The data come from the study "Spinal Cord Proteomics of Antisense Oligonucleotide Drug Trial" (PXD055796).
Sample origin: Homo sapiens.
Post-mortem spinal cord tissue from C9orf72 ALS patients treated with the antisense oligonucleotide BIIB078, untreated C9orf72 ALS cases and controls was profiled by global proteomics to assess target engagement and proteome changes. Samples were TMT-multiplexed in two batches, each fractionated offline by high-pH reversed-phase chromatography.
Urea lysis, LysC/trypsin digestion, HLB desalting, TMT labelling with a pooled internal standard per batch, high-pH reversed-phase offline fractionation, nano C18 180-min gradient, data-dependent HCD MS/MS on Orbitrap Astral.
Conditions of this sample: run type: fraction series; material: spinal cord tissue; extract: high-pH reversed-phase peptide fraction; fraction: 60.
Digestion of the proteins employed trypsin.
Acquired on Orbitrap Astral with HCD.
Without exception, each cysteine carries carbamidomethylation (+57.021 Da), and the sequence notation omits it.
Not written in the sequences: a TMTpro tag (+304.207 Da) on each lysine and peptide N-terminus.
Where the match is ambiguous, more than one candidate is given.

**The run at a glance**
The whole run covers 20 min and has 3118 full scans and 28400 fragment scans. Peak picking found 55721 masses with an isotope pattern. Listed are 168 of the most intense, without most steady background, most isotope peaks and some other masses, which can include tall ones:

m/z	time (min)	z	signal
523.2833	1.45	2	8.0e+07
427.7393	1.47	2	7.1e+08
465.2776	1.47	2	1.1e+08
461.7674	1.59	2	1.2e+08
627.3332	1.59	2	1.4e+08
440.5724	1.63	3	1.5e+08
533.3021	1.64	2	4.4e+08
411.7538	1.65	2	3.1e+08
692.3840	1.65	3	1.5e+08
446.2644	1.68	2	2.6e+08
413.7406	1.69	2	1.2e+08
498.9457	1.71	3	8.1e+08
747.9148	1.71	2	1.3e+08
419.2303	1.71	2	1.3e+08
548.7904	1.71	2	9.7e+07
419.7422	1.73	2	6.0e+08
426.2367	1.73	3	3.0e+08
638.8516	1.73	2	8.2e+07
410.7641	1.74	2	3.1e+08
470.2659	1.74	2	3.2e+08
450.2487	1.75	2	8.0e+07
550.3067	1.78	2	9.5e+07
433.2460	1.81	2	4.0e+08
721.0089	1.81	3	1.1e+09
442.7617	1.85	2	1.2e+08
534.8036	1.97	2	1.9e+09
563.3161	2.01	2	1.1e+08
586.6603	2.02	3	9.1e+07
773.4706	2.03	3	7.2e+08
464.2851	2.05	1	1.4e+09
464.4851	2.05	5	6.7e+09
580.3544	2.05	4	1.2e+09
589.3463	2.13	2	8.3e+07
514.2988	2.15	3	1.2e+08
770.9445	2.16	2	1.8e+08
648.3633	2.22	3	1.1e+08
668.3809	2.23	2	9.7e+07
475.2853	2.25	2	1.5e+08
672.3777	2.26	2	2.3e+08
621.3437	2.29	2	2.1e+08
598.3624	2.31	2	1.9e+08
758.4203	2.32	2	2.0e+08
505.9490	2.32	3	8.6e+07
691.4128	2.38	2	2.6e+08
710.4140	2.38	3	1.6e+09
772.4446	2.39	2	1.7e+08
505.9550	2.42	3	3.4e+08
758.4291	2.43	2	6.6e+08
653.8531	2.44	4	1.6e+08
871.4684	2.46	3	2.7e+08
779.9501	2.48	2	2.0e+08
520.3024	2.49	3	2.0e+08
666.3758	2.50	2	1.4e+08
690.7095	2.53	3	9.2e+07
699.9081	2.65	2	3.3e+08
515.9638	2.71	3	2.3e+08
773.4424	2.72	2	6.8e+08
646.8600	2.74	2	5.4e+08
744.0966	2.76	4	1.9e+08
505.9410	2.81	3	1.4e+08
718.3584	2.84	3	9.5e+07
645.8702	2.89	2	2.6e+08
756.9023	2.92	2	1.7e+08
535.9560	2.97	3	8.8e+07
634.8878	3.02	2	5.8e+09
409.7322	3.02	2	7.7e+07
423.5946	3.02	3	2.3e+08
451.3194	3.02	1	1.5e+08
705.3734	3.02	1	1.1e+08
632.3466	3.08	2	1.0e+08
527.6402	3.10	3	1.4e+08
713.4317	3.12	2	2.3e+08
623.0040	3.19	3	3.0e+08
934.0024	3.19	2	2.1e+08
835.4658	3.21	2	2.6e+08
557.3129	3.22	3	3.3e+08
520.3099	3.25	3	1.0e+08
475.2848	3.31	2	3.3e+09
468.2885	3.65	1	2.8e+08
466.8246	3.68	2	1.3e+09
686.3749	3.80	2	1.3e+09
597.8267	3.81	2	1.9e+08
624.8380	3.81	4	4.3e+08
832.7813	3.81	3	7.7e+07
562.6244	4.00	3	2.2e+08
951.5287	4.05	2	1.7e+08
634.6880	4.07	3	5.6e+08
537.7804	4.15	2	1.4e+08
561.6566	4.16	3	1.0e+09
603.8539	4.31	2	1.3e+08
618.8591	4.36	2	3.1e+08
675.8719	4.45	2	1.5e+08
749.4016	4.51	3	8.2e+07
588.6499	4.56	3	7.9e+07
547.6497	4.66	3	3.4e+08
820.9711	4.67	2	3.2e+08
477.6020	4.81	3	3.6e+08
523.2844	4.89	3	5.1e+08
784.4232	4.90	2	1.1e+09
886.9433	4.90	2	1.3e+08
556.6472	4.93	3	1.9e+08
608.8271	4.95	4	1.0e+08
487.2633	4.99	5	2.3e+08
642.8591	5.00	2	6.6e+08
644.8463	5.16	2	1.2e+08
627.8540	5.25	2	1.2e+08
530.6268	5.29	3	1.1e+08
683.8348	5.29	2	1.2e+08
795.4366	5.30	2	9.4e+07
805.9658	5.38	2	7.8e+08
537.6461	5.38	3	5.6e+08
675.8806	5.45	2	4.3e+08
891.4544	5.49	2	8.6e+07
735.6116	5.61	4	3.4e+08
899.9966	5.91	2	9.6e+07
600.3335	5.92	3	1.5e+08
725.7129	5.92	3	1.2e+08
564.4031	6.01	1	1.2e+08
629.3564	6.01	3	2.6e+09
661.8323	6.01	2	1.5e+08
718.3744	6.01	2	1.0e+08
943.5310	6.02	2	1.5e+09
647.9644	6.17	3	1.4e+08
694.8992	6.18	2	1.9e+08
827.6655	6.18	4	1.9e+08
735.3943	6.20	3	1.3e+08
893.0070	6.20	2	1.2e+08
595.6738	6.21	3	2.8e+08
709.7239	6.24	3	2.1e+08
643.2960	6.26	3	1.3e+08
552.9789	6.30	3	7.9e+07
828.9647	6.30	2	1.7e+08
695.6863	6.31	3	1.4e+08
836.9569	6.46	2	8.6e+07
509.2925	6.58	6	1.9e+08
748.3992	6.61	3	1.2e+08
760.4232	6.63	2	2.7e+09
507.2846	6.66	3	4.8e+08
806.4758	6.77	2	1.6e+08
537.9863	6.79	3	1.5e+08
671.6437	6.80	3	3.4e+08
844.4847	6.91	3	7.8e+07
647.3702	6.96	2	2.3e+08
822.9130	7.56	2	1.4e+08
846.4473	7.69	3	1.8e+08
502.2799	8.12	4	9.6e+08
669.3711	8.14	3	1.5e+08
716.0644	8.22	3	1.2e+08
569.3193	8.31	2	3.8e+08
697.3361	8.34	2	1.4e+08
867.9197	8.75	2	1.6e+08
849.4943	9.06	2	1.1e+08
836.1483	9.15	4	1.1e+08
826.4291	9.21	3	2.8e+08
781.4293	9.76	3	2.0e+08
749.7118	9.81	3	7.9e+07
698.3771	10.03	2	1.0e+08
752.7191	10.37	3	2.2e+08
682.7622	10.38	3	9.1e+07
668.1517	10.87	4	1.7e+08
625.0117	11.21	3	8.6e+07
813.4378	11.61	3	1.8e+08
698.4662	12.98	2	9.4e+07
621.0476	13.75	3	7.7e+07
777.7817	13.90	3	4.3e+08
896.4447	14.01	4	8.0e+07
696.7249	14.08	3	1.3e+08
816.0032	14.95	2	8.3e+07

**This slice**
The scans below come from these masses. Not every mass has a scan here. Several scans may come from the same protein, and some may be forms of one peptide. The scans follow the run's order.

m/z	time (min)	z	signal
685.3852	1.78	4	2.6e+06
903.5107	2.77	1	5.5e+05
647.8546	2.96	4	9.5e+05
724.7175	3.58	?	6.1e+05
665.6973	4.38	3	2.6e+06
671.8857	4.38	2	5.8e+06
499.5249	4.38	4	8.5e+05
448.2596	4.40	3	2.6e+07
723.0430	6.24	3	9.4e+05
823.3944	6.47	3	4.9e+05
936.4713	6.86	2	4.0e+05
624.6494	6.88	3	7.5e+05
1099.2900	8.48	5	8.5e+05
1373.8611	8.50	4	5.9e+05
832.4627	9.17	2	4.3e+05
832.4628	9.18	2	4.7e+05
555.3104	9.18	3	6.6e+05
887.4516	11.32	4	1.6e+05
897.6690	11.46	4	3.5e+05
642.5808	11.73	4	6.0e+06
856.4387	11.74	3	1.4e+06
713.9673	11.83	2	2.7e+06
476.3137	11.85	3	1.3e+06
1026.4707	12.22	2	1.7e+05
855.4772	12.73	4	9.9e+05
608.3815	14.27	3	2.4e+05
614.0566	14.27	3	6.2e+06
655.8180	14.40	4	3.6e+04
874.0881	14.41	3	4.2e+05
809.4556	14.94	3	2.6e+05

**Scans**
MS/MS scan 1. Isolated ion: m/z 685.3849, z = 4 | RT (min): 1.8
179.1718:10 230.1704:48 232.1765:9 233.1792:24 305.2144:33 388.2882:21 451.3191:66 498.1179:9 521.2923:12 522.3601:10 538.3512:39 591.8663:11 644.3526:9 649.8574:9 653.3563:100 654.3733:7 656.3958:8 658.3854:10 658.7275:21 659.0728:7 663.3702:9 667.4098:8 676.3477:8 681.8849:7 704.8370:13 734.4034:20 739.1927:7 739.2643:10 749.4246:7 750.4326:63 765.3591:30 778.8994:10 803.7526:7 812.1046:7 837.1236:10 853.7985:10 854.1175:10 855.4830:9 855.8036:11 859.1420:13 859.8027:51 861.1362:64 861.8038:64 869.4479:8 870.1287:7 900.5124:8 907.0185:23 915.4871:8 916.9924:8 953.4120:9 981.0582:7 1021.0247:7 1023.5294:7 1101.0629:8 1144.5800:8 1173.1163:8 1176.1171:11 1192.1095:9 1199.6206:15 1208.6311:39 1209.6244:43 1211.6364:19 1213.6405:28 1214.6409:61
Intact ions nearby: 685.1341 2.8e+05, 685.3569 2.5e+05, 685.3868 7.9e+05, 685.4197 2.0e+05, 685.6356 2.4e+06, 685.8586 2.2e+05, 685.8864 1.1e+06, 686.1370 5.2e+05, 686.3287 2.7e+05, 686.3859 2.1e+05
Fragment matches:
cleaved tag	305.2144
y1	451.3191
b2	521.2923
y2	538.3512
y5^2	591.8663
b6^2	649.8574
y6^2	656.3958
y9^3	658.7275
b11^3	734.4034
y4	750.4326
b4	765.3591
b8^2	778.8994
Candidates:
1) SEEN(+0.98)TKEEKPDSK [secure, 98%]
Source protein: Putative protein FAM10A5 (ST13P5, Q8NFI4) (or a close relative)

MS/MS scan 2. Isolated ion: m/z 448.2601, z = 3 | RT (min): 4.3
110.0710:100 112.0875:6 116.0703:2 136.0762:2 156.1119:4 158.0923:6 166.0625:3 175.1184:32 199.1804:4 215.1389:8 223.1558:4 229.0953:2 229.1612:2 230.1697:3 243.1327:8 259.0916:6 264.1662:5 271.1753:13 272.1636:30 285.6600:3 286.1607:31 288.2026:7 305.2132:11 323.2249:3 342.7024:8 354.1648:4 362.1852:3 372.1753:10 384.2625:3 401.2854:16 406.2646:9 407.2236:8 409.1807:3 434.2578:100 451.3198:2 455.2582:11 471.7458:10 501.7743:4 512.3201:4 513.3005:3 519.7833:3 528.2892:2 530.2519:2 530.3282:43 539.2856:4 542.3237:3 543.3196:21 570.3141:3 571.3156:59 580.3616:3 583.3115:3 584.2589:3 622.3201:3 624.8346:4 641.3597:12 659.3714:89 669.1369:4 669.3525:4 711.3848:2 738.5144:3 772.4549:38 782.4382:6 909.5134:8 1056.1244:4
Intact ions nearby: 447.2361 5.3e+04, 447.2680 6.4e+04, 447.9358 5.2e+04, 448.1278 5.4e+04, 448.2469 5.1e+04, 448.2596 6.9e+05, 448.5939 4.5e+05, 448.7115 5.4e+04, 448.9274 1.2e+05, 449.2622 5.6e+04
Fragment matches:
H immonium	110.0710
R-NH3 immonium	112.0875
y1-NH3	158.0923
y1	175.1184
int. IE-CO	215.1389
int. IE	243.1327
int. EE	259.0916
y2-NH3	271.1753
b2^2	286.1607
y2	288.2026
cleaved tag	305.2132
b3^2	342.7024
int. IEE-H2O	354.1648
int. IEE	372.1753
y3-NH3	384.2625
y3	401.2854
a1	406.2646
b4^2	407.2236
b1	434.2578
y7^2	455.2582
b5^2	471.7458
y4-H2O	512.3201
y4-NH3	513.3005
b6^2	528.2892
y4	530.3282
a2	543.3196
b2	571.3156
y5-H2O	641.3597
y5	659.3714
y6	772.4549
y7	909.5134
Candidates:
1) EHIEELLR [secure, 99%]
Source protein: COP9 signalosome complex subunit 2 (COPS2, P61201)

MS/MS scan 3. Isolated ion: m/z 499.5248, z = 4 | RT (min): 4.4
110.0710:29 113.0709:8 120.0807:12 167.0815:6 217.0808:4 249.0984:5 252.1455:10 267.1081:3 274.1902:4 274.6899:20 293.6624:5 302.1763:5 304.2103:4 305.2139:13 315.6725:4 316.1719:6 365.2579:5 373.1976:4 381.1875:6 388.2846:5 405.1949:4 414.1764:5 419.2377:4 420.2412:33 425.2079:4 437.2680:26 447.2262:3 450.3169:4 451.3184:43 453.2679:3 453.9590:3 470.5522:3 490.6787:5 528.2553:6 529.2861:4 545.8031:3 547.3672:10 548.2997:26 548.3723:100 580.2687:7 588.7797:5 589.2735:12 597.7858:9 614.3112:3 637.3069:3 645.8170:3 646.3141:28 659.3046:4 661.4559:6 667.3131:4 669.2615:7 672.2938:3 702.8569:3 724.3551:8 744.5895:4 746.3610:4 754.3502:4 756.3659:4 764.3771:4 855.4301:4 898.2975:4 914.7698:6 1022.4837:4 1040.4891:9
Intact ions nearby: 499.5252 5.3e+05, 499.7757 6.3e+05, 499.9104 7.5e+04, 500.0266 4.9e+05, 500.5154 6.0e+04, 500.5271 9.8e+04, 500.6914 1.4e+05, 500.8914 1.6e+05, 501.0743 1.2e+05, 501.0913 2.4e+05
Fragment matches:
H immonium	110.0710
F immonium	120.0807
int. TD	217.0808
int. EH-H2O	249.0984
int. EH	267.1081
y2^2	274.6899
cleaved tag	305.2139
int. FEH	414.1764
b1	420.2412
y1	451.3184
b2	548.2997
y2	548.3723
b7-H2O^2	580.2687
b7^2	589.2735
y3	661.4559
b4-H2O	746.3610
b4	764.3771
b6-H2O	1022.4837
b6	1040.4891
Candidates:
1) DQTDFEHRIPK at M+1 [probable, 90%]
Source protein: ATP-dependent 6-phosphofructokinase, muscle type (PFKM, P08237)

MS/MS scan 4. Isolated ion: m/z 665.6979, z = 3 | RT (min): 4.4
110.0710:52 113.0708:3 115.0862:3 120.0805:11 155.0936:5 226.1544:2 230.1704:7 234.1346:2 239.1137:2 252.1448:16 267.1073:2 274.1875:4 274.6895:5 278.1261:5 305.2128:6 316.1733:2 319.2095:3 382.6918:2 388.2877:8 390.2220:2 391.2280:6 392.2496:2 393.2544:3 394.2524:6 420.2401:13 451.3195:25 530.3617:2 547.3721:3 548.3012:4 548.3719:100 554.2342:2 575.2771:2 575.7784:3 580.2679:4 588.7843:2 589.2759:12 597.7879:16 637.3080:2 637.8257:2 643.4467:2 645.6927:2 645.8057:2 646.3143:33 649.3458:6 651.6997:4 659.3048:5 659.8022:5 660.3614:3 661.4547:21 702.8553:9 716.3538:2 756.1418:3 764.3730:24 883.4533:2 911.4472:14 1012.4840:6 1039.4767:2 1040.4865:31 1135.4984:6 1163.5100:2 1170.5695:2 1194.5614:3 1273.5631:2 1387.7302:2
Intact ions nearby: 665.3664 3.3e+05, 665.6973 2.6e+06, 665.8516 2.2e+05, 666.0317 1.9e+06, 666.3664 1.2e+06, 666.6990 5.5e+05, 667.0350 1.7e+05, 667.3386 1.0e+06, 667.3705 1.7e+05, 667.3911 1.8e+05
Fragment matches:
H immonium	110.0710
F immonium	120.0805
int. EH-CO	239.1137
int. EH	267.1073
y2^2	274.6895
cleaved tag	305.2128
a1	392.2496
b1	420.2401
y1	451.3195
y2-H2O	530.3617
b2	548.3012
y2	548.3719
b7-H2O^2	580.2679
b7^2	589.2759
y3-H2O	643.4467
b3	649.3458
y3	661.4547
b4	764.3730
b5	911.4472
a6	1012.4840
b6	1040.4865
Candidates:
1) DQTDFEHRIPK at M+1 [probable, 90%]
Source protein: ATP-dependent 6-phosphofructokinase, muscle type (PFKM, P08237)

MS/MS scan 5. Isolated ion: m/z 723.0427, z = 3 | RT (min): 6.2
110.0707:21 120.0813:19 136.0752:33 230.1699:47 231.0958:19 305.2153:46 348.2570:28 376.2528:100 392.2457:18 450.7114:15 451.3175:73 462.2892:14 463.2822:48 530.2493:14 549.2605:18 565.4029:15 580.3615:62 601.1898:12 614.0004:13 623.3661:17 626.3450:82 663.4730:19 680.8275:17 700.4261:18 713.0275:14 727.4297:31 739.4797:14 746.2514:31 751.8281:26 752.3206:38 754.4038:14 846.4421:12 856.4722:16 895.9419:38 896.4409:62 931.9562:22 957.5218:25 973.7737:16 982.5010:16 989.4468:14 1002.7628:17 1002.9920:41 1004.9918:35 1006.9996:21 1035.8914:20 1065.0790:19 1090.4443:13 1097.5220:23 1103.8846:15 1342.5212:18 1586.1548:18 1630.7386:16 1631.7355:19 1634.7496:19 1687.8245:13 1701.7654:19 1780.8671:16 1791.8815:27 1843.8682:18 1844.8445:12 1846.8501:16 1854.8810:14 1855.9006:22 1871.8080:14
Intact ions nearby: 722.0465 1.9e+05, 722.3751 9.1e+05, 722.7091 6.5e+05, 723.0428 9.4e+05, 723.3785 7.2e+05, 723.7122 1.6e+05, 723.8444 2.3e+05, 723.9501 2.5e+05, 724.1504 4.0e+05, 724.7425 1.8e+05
Fragment matches:
F immonium	120.0813
Y immonium	136.0752
cleaved tag	305.2153
b1	392.2457
y1	451.3175
b2	463.2822
y2	580.3615
b3	626.3450
y3	727.4297
b4	754.4038
y4	856.4722
y5	957.5218
b7	1097.5220
y11-NH3	1687.8245
Candidates:
1) SAYQNNDITEFEK [secure, 99%]
Source protein: COP9 signalosome complex subunit 2 (COPS2, P61201)

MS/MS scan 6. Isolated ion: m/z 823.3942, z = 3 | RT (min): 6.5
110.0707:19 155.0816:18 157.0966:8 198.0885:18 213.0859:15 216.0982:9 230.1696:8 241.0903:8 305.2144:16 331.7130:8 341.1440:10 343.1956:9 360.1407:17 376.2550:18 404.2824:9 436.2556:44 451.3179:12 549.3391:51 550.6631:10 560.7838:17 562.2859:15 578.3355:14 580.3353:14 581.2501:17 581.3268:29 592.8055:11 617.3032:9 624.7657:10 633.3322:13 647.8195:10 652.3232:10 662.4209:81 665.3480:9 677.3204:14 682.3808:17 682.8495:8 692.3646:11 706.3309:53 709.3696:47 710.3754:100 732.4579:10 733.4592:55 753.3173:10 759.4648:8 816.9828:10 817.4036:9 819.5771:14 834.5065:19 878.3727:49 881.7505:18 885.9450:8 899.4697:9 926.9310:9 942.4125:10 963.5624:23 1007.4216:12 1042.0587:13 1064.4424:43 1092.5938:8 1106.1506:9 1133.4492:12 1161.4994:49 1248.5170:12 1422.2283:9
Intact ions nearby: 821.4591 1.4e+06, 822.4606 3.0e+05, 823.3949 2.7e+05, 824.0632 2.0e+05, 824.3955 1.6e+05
Fragment matches:
int. PG	155.0816
int. QS-H2O	198.0885
int. QS	216.0982
cleaved tag	305.2144
int. PGEG	341.1440
int. TEE	360.1407
b1	436.2556
b2	549.3391
y11^2	581.2501
y12^2	624.7657
b3	662.4209
y6	706.3309
b4	733.4592
y14^2	753.3173
b5	834.5065
y8	878.3727
y9	1007.4216
y10	1064.4424
b7	1092.5938
y11	1161.4994
y12	1248.5170
Candidates:
1) MLLATEEQSPGEGDGNCVTR [secure, 99%]
Source protein: Ceruloplasmin (CP, P00450)

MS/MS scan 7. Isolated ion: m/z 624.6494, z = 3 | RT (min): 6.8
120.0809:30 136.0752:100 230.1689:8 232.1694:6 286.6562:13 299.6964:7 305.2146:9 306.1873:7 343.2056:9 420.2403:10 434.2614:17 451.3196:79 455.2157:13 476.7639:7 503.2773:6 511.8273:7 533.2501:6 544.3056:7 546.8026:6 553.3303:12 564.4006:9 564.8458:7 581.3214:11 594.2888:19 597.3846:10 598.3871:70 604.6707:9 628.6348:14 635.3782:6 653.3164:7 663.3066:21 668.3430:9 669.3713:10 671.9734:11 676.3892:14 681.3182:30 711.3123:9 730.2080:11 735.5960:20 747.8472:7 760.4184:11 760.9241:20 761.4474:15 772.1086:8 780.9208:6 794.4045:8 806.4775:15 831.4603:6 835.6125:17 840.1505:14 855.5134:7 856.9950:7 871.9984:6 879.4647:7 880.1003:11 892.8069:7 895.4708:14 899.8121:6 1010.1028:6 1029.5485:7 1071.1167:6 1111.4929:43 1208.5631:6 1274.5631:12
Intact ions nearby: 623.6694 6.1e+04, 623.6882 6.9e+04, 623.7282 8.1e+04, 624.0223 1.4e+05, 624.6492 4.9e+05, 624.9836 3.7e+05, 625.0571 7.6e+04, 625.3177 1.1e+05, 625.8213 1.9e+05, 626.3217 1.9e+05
Fragment matches:
F immonium	120.0809
Y immonium	136.0752
y2^2	299.6964
cleaved tag	305.2146
b1	434.2614
y1	451.3196
b2	594.2888
y2	598.3871
a3	653.3164
b3-H2O	663.3066
b3	681.3182
y3	761.4474
b4	794.4045
b7	1111.4929
b8	1274.5631
Candidates:
1) ECSLDSDYFK [secure, 99%]
Source protein: Ubiquitin conjugation factor E4 B (UBE4B, O95155)

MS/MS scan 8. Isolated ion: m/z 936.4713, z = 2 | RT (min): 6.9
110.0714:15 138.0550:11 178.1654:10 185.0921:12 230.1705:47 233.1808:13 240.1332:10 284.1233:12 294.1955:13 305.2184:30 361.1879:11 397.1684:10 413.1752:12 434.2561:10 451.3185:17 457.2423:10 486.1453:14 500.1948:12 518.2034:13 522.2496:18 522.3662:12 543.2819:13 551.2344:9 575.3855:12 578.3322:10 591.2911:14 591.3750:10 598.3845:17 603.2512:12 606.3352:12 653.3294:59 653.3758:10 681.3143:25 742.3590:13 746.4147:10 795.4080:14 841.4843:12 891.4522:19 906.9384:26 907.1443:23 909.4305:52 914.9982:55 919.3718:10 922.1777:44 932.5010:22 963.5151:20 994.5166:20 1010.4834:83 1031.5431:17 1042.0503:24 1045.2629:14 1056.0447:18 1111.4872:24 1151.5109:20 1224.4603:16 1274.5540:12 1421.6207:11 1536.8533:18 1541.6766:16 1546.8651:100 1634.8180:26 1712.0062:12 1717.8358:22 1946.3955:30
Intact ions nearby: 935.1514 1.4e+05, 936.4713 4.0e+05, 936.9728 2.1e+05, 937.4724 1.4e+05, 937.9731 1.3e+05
Same neutral mass as scan 7, in a different charge state and at about the same time. Shared peaks include scan 7's b1, b3, b7, b8, y1 and y2.
Fragment matches:
b1	434.2561
y1	451.3185
y2	598.3845
a3	653.3294
b3	681.3143
b5	909.4305
y5	963.5151
b7	1111.4872
b8	1274.5540
b9	1421.6207
Candidates:
1) ECSLDSDYFK [secure, 99%]
Source protein: Ubiquitin conjugation factor E4 B (UBE4B, O95155)

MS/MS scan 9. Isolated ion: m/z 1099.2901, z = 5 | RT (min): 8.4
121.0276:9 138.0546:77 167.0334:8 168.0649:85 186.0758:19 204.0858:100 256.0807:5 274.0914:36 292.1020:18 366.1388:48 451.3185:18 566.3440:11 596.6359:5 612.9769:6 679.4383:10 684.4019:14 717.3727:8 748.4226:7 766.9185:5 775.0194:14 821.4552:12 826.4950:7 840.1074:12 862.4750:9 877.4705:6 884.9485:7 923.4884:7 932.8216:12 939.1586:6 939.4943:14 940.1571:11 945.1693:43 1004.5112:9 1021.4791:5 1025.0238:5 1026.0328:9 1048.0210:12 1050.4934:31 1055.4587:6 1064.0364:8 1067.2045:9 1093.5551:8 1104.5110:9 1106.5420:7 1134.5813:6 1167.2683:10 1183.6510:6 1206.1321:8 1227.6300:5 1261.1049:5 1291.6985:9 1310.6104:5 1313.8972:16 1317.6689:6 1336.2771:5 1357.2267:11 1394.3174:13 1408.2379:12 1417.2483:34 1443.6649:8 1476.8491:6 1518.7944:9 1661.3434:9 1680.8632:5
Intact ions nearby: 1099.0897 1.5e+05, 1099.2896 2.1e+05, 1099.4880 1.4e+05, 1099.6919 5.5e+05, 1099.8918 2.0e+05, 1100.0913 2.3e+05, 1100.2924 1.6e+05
Fragment matches:
HexNAc fragment oxonium	138.0546
HexNAc-2H2O oxonium	168.0649
HexNAc-H2O oxonium	186.0758
HexNAc oxonium	204.0858
NeuAc-H2O oxonium	274.0914
NeuAc oxonium	292.1020
HexHexNAc oxonium	366.1388
y1	451.3185
y2	566.3440
b3	684.4019
b9^2	717.3727
b4	821.4552
y4	826.4950
Y0^3	877.4705
Y1^3	945.1693
Y1^2	1417.2483
Y2^2	1518.7944
Candidates:
1) ELHHLQEQN(+2861.00)VSNAFLDK at M+1 [probable, 90%]
Source protein: Ceruloplasmin (CP, P00450)

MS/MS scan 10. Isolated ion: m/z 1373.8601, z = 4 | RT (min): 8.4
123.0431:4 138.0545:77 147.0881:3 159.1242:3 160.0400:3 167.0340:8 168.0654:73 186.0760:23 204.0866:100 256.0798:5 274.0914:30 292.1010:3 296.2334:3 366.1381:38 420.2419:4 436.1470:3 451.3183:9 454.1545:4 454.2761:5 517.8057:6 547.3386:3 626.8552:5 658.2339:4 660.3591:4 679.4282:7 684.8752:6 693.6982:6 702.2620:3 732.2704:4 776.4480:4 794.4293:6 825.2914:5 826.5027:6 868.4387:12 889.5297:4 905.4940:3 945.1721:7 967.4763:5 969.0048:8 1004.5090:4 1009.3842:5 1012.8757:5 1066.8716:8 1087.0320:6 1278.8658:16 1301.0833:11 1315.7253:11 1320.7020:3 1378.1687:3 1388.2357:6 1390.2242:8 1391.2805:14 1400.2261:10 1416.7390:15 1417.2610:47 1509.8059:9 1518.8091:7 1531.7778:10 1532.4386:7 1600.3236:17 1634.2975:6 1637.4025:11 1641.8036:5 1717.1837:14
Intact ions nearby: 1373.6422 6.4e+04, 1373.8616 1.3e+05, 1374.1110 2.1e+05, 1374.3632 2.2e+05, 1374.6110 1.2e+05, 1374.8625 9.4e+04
Fragment matches:
HexNAc fragment oxonium	138.0545
HexNAc-2H2O oxonium	168.0654
HexNAc-H2O oxonium	186.0760
HexNAc oxonium	204.0866
NeuAc-H2O oxonium	274.0914
NeuAc oxonium	292.1010
HexHexNAc oxonium	366.1381
y1	451.3183
b2	547.3386
b8^2	660.3591
y3	679.4282
y4	826.5027
y13^2	905.4940
Y1^3	945.1721
Y2^3	1012.8757
Y3^3	1066.8716
Y0^2	1315.7253
b9-NH3	1416.7390
Y1^2	1417.2610
Y2^2	1518.8091
Candidates:
1) ELHHLQEQN(+2861.00)VSNAFLDK at M+1 [probable, 90%]
Source protein: Ceruloplasmin (CP, P00450)

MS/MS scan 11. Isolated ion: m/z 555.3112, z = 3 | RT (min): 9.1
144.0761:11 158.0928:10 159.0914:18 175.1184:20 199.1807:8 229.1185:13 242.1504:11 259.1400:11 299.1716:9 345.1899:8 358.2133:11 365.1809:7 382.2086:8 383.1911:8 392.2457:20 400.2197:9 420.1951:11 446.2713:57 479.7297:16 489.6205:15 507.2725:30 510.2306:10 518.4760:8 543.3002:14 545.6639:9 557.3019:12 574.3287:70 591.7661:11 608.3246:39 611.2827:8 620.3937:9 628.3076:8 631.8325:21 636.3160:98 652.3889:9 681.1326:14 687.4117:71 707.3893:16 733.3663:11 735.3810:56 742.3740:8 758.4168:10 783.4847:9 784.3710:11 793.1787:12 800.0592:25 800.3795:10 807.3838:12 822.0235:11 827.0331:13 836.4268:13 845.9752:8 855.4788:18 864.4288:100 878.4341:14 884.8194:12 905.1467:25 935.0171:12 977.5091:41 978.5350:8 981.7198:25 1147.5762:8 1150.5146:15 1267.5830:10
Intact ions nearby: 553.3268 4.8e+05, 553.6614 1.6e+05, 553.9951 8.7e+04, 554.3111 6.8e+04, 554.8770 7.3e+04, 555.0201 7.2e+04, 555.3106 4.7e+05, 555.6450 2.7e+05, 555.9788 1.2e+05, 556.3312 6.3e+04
Fragment matches:
y1-NH3	158.0928
y1	175.1184
int. EV	229.1185
int. IQ	242.1504
y2-NH3	259.1400
int. IQG	299.1716
b1	392.2457
int. QGLT	400.2197
y4	446.2713
b2	507.2725
y5-NH3	557.3019
y5	574.3287
a3	608.3246
b3	636.3160
y6	687.4117
a4	707.3893
b4	735.3810
a5	836.4268
b5	864.4288
b6	977.5091
Candidates:
1) SDEVEIIQGLTR [secure, 99%]
Source protein: Collagen alpha-1(VI) chain (COL6A1, P12109)

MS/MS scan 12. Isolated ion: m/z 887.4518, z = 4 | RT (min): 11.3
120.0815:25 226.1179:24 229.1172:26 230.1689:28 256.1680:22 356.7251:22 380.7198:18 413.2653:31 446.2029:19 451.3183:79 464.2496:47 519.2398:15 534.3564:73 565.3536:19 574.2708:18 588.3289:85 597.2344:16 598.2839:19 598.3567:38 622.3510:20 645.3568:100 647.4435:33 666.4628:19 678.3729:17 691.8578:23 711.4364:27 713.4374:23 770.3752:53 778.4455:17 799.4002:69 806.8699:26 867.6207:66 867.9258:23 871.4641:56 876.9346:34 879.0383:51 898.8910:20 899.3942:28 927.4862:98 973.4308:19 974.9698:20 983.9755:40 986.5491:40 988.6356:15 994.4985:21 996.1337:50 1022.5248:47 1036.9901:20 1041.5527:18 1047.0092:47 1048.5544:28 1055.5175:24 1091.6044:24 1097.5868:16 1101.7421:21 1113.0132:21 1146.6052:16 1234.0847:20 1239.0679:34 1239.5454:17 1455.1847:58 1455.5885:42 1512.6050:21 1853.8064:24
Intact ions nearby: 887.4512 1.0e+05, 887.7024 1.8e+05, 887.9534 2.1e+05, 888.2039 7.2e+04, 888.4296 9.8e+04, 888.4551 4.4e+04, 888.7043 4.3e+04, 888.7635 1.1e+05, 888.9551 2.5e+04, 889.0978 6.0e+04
Fragment matches:
y1	451.3183
y2-CH4SO	534.3564
int. PPGHQG	574.2708
b3	588.3289
y2	598.3567
b4	645.3568
y3-CH4SO	647.4435
y3	711.4364
b14^2	799.4002
b16-NH3^2	867.9258
b7	927.4862
y6-CH4SO	988.6356
b19^2	1047.0092
b22-H2O^2	1239.0679
b22-NH3^2	1239.5454
Candidates:
1) GPEGPQGPPGHQGPPGPDECEILDIIM(+15.99)K [probable, 90%]
Source protein: Collagen alpha-1(VI) chain (COL6A1, P12109)

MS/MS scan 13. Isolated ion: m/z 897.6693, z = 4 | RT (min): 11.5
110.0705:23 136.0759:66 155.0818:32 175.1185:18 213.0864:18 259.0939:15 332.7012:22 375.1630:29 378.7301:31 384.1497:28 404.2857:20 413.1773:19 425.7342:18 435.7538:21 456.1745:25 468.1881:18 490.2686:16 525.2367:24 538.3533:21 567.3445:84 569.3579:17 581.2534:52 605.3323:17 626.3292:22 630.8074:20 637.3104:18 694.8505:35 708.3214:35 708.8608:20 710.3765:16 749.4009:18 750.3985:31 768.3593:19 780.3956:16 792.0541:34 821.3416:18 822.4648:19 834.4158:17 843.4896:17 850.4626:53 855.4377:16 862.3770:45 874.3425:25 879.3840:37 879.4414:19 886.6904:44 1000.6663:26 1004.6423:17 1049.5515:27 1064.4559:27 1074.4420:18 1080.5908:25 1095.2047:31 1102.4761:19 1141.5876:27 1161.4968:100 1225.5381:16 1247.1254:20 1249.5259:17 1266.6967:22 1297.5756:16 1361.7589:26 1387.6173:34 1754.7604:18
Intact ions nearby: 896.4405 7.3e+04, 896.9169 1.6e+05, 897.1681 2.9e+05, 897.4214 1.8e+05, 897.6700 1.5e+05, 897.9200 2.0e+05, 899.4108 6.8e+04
Fragment matches:
Y immonium	136.0759
y1	175.1185
b1	404.2857
int. PGEGD	456.1745
int. TYM(+15.99)L	525.2367
b2	567.3445
y11^2	581.2534
y7	821.3416
a5	822.4648
b5	850.4626
y10	1064.4559
b7	1141.5876
y11	1161.4968
Candidates:
1) VYPGEQYTYM(+15.99)LLATEEQSPGEGDGNCVTR at M+3 [probable, 90%]
Source protein: Ceruloplasmin (CP, P00450)

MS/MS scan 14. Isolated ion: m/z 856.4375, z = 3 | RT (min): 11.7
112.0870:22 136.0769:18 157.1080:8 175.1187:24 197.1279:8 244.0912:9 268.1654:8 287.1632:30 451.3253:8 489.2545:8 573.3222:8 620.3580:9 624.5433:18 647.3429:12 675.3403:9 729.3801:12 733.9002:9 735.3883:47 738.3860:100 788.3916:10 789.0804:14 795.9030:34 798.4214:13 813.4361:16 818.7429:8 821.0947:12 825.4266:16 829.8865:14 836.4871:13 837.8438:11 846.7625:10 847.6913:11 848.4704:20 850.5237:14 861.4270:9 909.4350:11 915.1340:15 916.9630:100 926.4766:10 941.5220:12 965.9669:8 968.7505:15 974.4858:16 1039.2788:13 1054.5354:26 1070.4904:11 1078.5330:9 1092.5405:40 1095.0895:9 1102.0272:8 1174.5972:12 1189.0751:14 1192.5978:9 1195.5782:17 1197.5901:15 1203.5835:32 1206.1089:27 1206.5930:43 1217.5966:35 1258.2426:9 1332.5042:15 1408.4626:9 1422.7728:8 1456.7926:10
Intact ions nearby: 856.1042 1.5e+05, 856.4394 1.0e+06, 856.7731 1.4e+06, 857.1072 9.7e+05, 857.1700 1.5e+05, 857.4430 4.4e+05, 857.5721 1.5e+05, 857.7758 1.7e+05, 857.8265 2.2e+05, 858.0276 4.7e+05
Fragment matches:
R-NH3 immonium	112.0870
Y immonium	136.0769
y1-H2O	157.1080
y1	175.1187
int. DQ	244.0912
y4^2	287.1632
y4	573.3222
b3	620.3580
y11-H2O^2	729.3801
b4	735.3883
y11^2	738.3860
y12^2	795.9030
y6-NH3	798.4214
b5	848.4704
y14^2	916.9630
y7-NH3	926.4766
y15-NH3^2	965.9669
y15^2	974.4858
y8-NH3	1054.5354
b7	1092.5405
b8-NH3	1203.5835
y9-NH3	1217.5966
Candidates:
1) SIDDLEDQLYQQLEQNRR [probable, 90%]
Source protein: Isoform 5 of Tropomyosin alpha-1 chain (TPM1, P09493-5)

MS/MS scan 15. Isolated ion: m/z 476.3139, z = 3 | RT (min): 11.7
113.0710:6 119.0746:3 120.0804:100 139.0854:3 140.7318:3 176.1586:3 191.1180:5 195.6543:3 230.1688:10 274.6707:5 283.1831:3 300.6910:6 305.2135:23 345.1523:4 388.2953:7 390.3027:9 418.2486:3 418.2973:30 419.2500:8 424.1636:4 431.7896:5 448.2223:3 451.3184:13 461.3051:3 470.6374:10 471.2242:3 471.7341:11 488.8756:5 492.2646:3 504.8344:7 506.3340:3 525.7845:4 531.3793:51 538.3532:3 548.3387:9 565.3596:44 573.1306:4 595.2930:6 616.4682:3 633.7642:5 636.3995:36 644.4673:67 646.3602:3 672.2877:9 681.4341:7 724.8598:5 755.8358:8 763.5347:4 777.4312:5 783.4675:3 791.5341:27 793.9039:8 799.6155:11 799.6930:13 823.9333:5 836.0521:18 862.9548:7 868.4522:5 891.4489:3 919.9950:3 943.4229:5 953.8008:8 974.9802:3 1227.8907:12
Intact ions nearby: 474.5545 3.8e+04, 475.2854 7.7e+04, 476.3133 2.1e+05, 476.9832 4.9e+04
Fragment matches:
F immonium	120.0804
y2-NH3^2	274.6707
y2^2	283.1831
cleaved tag	305.2135
a1	390.3027
b1	418.2973
y1	451.3184
prec-NH3^3	470.6374
b2	531.3793
y2-NH3	548.3387
y2	565.3596
a3	616.4682
y3	636.3995
b3	644.4673
a4	763.5347
y4	783.4675
b4	791.5341
Candidates:
1) LLIFANK [probable, 85%]
2) LLLFANK [outside chance, 5%]
3) ILIFANK [outside chance, 5%]
Source protein: ADP-ribosylation factor-like protein 2 (ARL2, P36404) (or a close relative)

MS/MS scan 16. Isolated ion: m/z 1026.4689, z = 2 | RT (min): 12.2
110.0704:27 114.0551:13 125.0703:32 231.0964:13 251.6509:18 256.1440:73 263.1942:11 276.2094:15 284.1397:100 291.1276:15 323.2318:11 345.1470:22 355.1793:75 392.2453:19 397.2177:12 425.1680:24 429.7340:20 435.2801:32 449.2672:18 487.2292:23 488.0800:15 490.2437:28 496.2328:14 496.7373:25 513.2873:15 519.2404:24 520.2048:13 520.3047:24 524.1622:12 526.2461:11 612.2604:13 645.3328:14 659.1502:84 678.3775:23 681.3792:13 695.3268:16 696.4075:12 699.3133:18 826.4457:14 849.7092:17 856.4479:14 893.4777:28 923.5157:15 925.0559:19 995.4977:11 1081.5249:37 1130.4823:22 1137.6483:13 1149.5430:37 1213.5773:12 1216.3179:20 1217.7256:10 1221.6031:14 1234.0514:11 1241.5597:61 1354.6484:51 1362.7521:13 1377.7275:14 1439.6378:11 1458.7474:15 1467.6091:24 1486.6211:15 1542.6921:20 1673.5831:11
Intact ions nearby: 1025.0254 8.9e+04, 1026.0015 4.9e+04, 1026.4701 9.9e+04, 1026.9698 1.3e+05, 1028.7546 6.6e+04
Fragment matches:
y2	345.1470
b1	392.2453
b2	449.2672
b3	520.3047
b5	678.3775
y5	699.3133
y9	1130.4823
Candidates:
1) SGAGTEDSACIPWAYY [uncertain, 40%]
Source protein: Ceruloplasmin (CP, P00450), if the peptide is right

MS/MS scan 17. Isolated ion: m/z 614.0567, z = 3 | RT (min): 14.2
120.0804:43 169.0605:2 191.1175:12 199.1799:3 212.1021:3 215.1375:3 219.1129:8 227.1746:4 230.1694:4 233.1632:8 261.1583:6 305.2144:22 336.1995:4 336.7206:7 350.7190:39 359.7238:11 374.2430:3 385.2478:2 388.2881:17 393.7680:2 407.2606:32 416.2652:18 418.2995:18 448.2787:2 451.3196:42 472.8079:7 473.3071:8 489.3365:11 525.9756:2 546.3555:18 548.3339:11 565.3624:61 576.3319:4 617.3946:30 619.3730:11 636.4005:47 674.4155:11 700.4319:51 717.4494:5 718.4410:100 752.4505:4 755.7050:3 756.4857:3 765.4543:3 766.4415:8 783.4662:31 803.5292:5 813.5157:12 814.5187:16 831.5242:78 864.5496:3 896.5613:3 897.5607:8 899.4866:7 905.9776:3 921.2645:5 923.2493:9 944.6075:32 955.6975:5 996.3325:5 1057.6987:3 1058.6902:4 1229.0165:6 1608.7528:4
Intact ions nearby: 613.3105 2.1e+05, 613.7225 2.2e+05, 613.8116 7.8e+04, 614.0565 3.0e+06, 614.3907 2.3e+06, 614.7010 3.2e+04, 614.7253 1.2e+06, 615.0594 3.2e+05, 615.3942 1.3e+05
Compared with scan 15, this peptide measures about 413.23 Da heavier. The peaks in common include scan 15's b1, y1, y2, y3 and y4. Moved by the same mass: that scan's b2 to 944.6075 (b7 here), b3 to 1057.6987 (b8 here).
Fragment matches:
F immonium	120.0804
int. FA-CO	191.1175
int. LL-CO	199.1799
int. TL	215.1375
int. FA	219.1129
int. LL	227.1746
int. IF-CO	233.1632
int. IF	261.1583
cleaved tag	305.2144
int. LIF	374.2430
b1	418.2995
y1	451.3196
b2	489.3365
b3	546.3555
y2-NH3	548.3339
y2	565.3624
b4	617.3946
y3-NH3	619.3730
y3	636.4005
b5-H2O	700.4319
b5	718.4410
y4-H2O	765.4543
y4-NH3	766.4415
y4	783.4662
a6	803.5292
b6-H2O	813.5157
b6	831.5242
y5	896.5613
b7	944.6075
b8	1057.6987
Candidates:
1) LAGATLLIFANK [secure, 99%]
Source protein: ADP-ribosylation factor-like protein 2 (ARL2, P36404)

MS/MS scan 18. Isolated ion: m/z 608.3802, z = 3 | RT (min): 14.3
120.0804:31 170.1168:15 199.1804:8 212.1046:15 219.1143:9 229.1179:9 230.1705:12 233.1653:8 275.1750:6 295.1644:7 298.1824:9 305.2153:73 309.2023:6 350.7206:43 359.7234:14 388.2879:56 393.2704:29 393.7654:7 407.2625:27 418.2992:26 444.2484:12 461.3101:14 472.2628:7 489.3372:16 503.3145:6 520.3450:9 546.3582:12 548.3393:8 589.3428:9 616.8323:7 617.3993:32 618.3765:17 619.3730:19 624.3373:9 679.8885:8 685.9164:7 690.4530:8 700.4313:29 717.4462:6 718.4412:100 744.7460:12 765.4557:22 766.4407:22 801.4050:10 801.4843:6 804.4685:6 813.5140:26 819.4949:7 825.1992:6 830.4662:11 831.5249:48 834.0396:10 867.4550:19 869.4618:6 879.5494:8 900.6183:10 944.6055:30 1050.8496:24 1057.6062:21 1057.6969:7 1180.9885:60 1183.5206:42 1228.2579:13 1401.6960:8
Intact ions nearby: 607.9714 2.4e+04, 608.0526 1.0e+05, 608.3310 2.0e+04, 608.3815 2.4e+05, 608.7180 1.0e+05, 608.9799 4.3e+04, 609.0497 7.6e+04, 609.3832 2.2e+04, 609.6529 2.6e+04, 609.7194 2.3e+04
Compared with scan 17, this peptide measures about 17.03 Da lighter. The peaks in common include that scan's b1, b2, b3, b4, b5, b6, b7 and b8. Moved by the same mass: that scan's y2 to 548.3393, y3 to 619.3730, y4 to 766.4407.
Fragment matches:
F immonium	120.0804
cleaved tag	305.2153
b1	418.2992
b2	489.3372
b3	546.3582
y2	548.3393
b4	617.3993
y3	619.3730
a5	690.4530
b5-H2O	700.4313
b5	718.4412
y4	766.4407
b6-H2O	813.5140
b6	831.5249
b7	944.6055
b8	1057.6969
Candidates:
1) LAGATLLIFAN(-17.03)K [favoured, 75%]
Source protein: ADP-ribosylation factor-like protein 2 (ARL2, P36404), if the peptide is right

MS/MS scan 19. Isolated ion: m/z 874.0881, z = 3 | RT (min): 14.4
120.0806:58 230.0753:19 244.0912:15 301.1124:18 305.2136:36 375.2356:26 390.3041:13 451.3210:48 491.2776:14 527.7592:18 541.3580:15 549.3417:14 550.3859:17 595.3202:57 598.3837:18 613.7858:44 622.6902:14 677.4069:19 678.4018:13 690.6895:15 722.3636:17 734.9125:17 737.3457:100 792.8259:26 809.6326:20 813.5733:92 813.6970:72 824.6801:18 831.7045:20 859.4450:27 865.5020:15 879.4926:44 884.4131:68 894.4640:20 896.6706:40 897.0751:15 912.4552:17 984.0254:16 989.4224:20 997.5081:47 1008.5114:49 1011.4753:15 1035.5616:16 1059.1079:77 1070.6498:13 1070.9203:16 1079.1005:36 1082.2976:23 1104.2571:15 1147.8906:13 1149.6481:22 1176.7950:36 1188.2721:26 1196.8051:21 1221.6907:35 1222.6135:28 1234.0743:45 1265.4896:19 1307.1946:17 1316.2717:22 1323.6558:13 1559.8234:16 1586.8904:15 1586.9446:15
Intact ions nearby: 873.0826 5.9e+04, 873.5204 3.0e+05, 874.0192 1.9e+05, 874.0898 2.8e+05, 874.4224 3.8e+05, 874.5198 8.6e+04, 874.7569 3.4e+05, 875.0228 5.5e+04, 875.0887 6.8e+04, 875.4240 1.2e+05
Fragment matches:
F immonium	120.0806
int. NDA	301.1124
cleaved tag	305.2136
y3	375.2356
b2	491.2776
y5	595.3202
b4	737.3457
b5	884.4131
y8	894.4640
b6	997.5081
y9	1008.5114
y11	1222.6135
y12	1323.6558
Candidates:
1) DAMDFINDATDVNDALGYVTR [secure, 99%]
Source protein: Collagen alpha-1(VI) chain (COL6A1, P12109)

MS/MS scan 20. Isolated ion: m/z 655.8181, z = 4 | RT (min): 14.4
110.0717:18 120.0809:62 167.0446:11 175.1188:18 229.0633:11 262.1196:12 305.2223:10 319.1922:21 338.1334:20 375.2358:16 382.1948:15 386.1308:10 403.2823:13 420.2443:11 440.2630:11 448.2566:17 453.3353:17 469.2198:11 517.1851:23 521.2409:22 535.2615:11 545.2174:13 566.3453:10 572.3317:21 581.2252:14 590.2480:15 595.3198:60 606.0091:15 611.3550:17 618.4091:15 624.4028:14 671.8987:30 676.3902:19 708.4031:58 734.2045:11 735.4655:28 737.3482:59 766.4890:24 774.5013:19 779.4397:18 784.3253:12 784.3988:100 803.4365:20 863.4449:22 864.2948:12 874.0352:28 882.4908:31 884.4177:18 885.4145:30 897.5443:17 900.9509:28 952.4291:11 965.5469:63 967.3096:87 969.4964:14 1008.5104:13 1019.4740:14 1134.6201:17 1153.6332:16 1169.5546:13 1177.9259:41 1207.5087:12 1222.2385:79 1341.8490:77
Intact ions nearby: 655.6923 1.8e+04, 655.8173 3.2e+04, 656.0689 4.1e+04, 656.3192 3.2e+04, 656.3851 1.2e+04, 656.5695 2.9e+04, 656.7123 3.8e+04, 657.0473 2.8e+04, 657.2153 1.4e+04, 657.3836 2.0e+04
The same neutral mass as scan 19, at another charge and at about the same time. The peaks in common include that scan's b4, b5, y3, y5 and y9.
Fragment matches:
F immonium	120.0809
y1	175.1188
y3	375.2358
b1	420.2443
y5	595.3198
y6	708.4031
b4	737.3482
y7	779.4397
b5	884.4177
y9	1008.5104
Candidates:
1) DAMDFINDATDVNDALGYVTR [probable, 90%]
Source protein: Collagen alpha-1(VI) chain (COL6A1, P12109)

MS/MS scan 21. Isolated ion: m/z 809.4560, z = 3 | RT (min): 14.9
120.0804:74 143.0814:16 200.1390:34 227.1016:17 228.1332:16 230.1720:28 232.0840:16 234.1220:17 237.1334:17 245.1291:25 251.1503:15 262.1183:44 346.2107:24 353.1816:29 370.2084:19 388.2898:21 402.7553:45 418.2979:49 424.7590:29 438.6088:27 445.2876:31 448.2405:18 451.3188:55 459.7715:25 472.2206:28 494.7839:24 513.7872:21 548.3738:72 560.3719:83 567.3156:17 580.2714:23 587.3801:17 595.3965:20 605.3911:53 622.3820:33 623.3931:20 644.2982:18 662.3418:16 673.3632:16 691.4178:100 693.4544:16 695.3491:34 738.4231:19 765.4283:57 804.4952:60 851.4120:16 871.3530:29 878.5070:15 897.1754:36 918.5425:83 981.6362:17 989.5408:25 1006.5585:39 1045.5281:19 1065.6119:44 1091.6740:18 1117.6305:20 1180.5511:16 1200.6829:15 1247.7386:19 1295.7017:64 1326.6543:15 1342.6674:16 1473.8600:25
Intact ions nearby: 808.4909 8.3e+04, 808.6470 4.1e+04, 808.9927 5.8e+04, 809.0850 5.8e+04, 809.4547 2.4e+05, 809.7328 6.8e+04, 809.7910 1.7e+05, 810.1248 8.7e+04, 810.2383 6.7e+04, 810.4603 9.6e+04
Fragment matches:
F immonium	120.0804
int. AA	143.0814
int. LN-CO	200.1390
int. LN	228.1332
int. NF-CO	234.1220
int. ML	245.1291
int. NF	262.1183
int. LQQ	370.2084
b1	418.2979
y1	451.3188
y2	548.3738
b3	560.3719
y3-H2O	587.3801
y3	605.3911
b4	691.4178
y4	765.4283
b5	804.4952
y5	878.5070
b6	918.5425
y6-NH3	989.5408
y6	1006.5585
b7	1065.6119
Candidates:
1) LAAMLNFNLQQLCGPK [secure, 99%]
Source protein: Ubiquitin conjugation factor E4 B (UBE4B, O95155)

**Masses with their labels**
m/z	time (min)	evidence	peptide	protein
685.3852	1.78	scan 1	SEEN(+0.98)TKEEKPDSK	ST13P5 (or a close relative)
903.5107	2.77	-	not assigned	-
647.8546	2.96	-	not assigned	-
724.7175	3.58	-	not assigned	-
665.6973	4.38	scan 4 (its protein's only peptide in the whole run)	DQTDFEHRIPK at M+1	PFKM (rests on one peptide)
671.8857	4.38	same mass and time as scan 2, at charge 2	EHIEELLR	COPS2
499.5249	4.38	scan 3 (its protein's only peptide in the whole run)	DQTDFEHRIPK at M+1	PFKM (rests on one peptide)
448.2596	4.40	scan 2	EHIEELLR	COPS2
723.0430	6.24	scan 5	SAYQNNDITEFEK	COPS2
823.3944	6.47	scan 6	MLLATEEQSPGEGDGNCVTR	CP
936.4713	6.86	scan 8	ECSLDSDYFK	UBE4B
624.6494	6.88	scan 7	ECSLDSDYFK	UBE4B
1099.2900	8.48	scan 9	ELHHLQEQN(+2861.00)VSNAFLDK at M+1	CP
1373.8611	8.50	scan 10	ELHHLQEQN(+2861.00)VSNAFLDK at M+1	CP
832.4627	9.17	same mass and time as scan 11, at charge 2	SDEVEIIQGLTR	COL6A1
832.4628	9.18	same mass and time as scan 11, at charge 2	SDEVEIIQGLTR	COL6A1
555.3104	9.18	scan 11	SDEVEIIQGLTR	COL6A1
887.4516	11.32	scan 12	GPEGPQGPPGHQGPPGPDECEILDIIM(+15.99)K	COL6A1
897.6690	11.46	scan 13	VYPGEQYTYM(+15.99)LLATEEQSPGEGDGNCVTR at M+3	CP
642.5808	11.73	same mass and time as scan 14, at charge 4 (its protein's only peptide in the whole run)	SIDDLEDQLYQQLEQNRR	TPM1 (rests on one peptide)
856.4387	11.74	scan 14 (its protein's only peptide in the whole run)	SIDDLEDQLYQQLEQNRR	TPM1 (rests on one peptide)
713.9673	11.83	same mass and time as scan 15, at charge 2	LLIFANK	ARL2 (or a close relative)
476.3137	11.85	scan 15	LLIFANK	ARL2 (or a close relative)
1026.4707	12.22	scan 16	SGAGTEDSACIPWAYY (only a guess)	CP, if the peptide is right
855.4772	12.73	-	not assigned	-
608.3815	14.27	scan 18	LAGATLLIFAN(-17.03)K (uncertain)	ARL2, if the peptide is right
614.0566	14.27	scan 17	LAGATLLIFANK	ARL2
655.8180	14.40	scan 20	DAMDFINDATDVNDALGYVTR	COL6A1
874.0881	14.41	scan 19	DAMDFINDATDVNDALGYVTR	COL6A1
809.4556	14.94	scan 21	LAAMLNFNLQQLCGPK	UBE4B

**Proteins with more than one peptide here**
- Scans 2 and 5: 2 peptides of COP9 signalosome complex subunit 2 (COPS2, P61201). These scans cover residues 316-328 and 345-352 of its 443 residues.
- Scans 6, 9, 10 and 13: 3 peptides of Ceruloplasmin (CP, P00450). These scans cover residues 149-177 and 754-770 of its 1065 residues. Scan 16 may belong here too.
- Scans 7, 8 and 21: 2 peptides of Ubiquitin conjugation factor E4 B (UBE4B, O95155). These scans cover residues 533-542 and 1117-1132 of its 1302 residues.
- Scans 11, 12, 19 and 20: 3 peptides of Collagen alpha-1(VI) chain (COL6A1, P12109). These scans cover residues 94-105, 575-602 and 905-925 of its 1028 residues.
- Scans 15 and 17: 2 peptides of ADP-ribosylation factor-like protein 2 (ARL2, P36404). These scans cover residues 115-126 of its 184 residues. 1 of the peptides could also come from a close relative. Scan 18 may belong here too.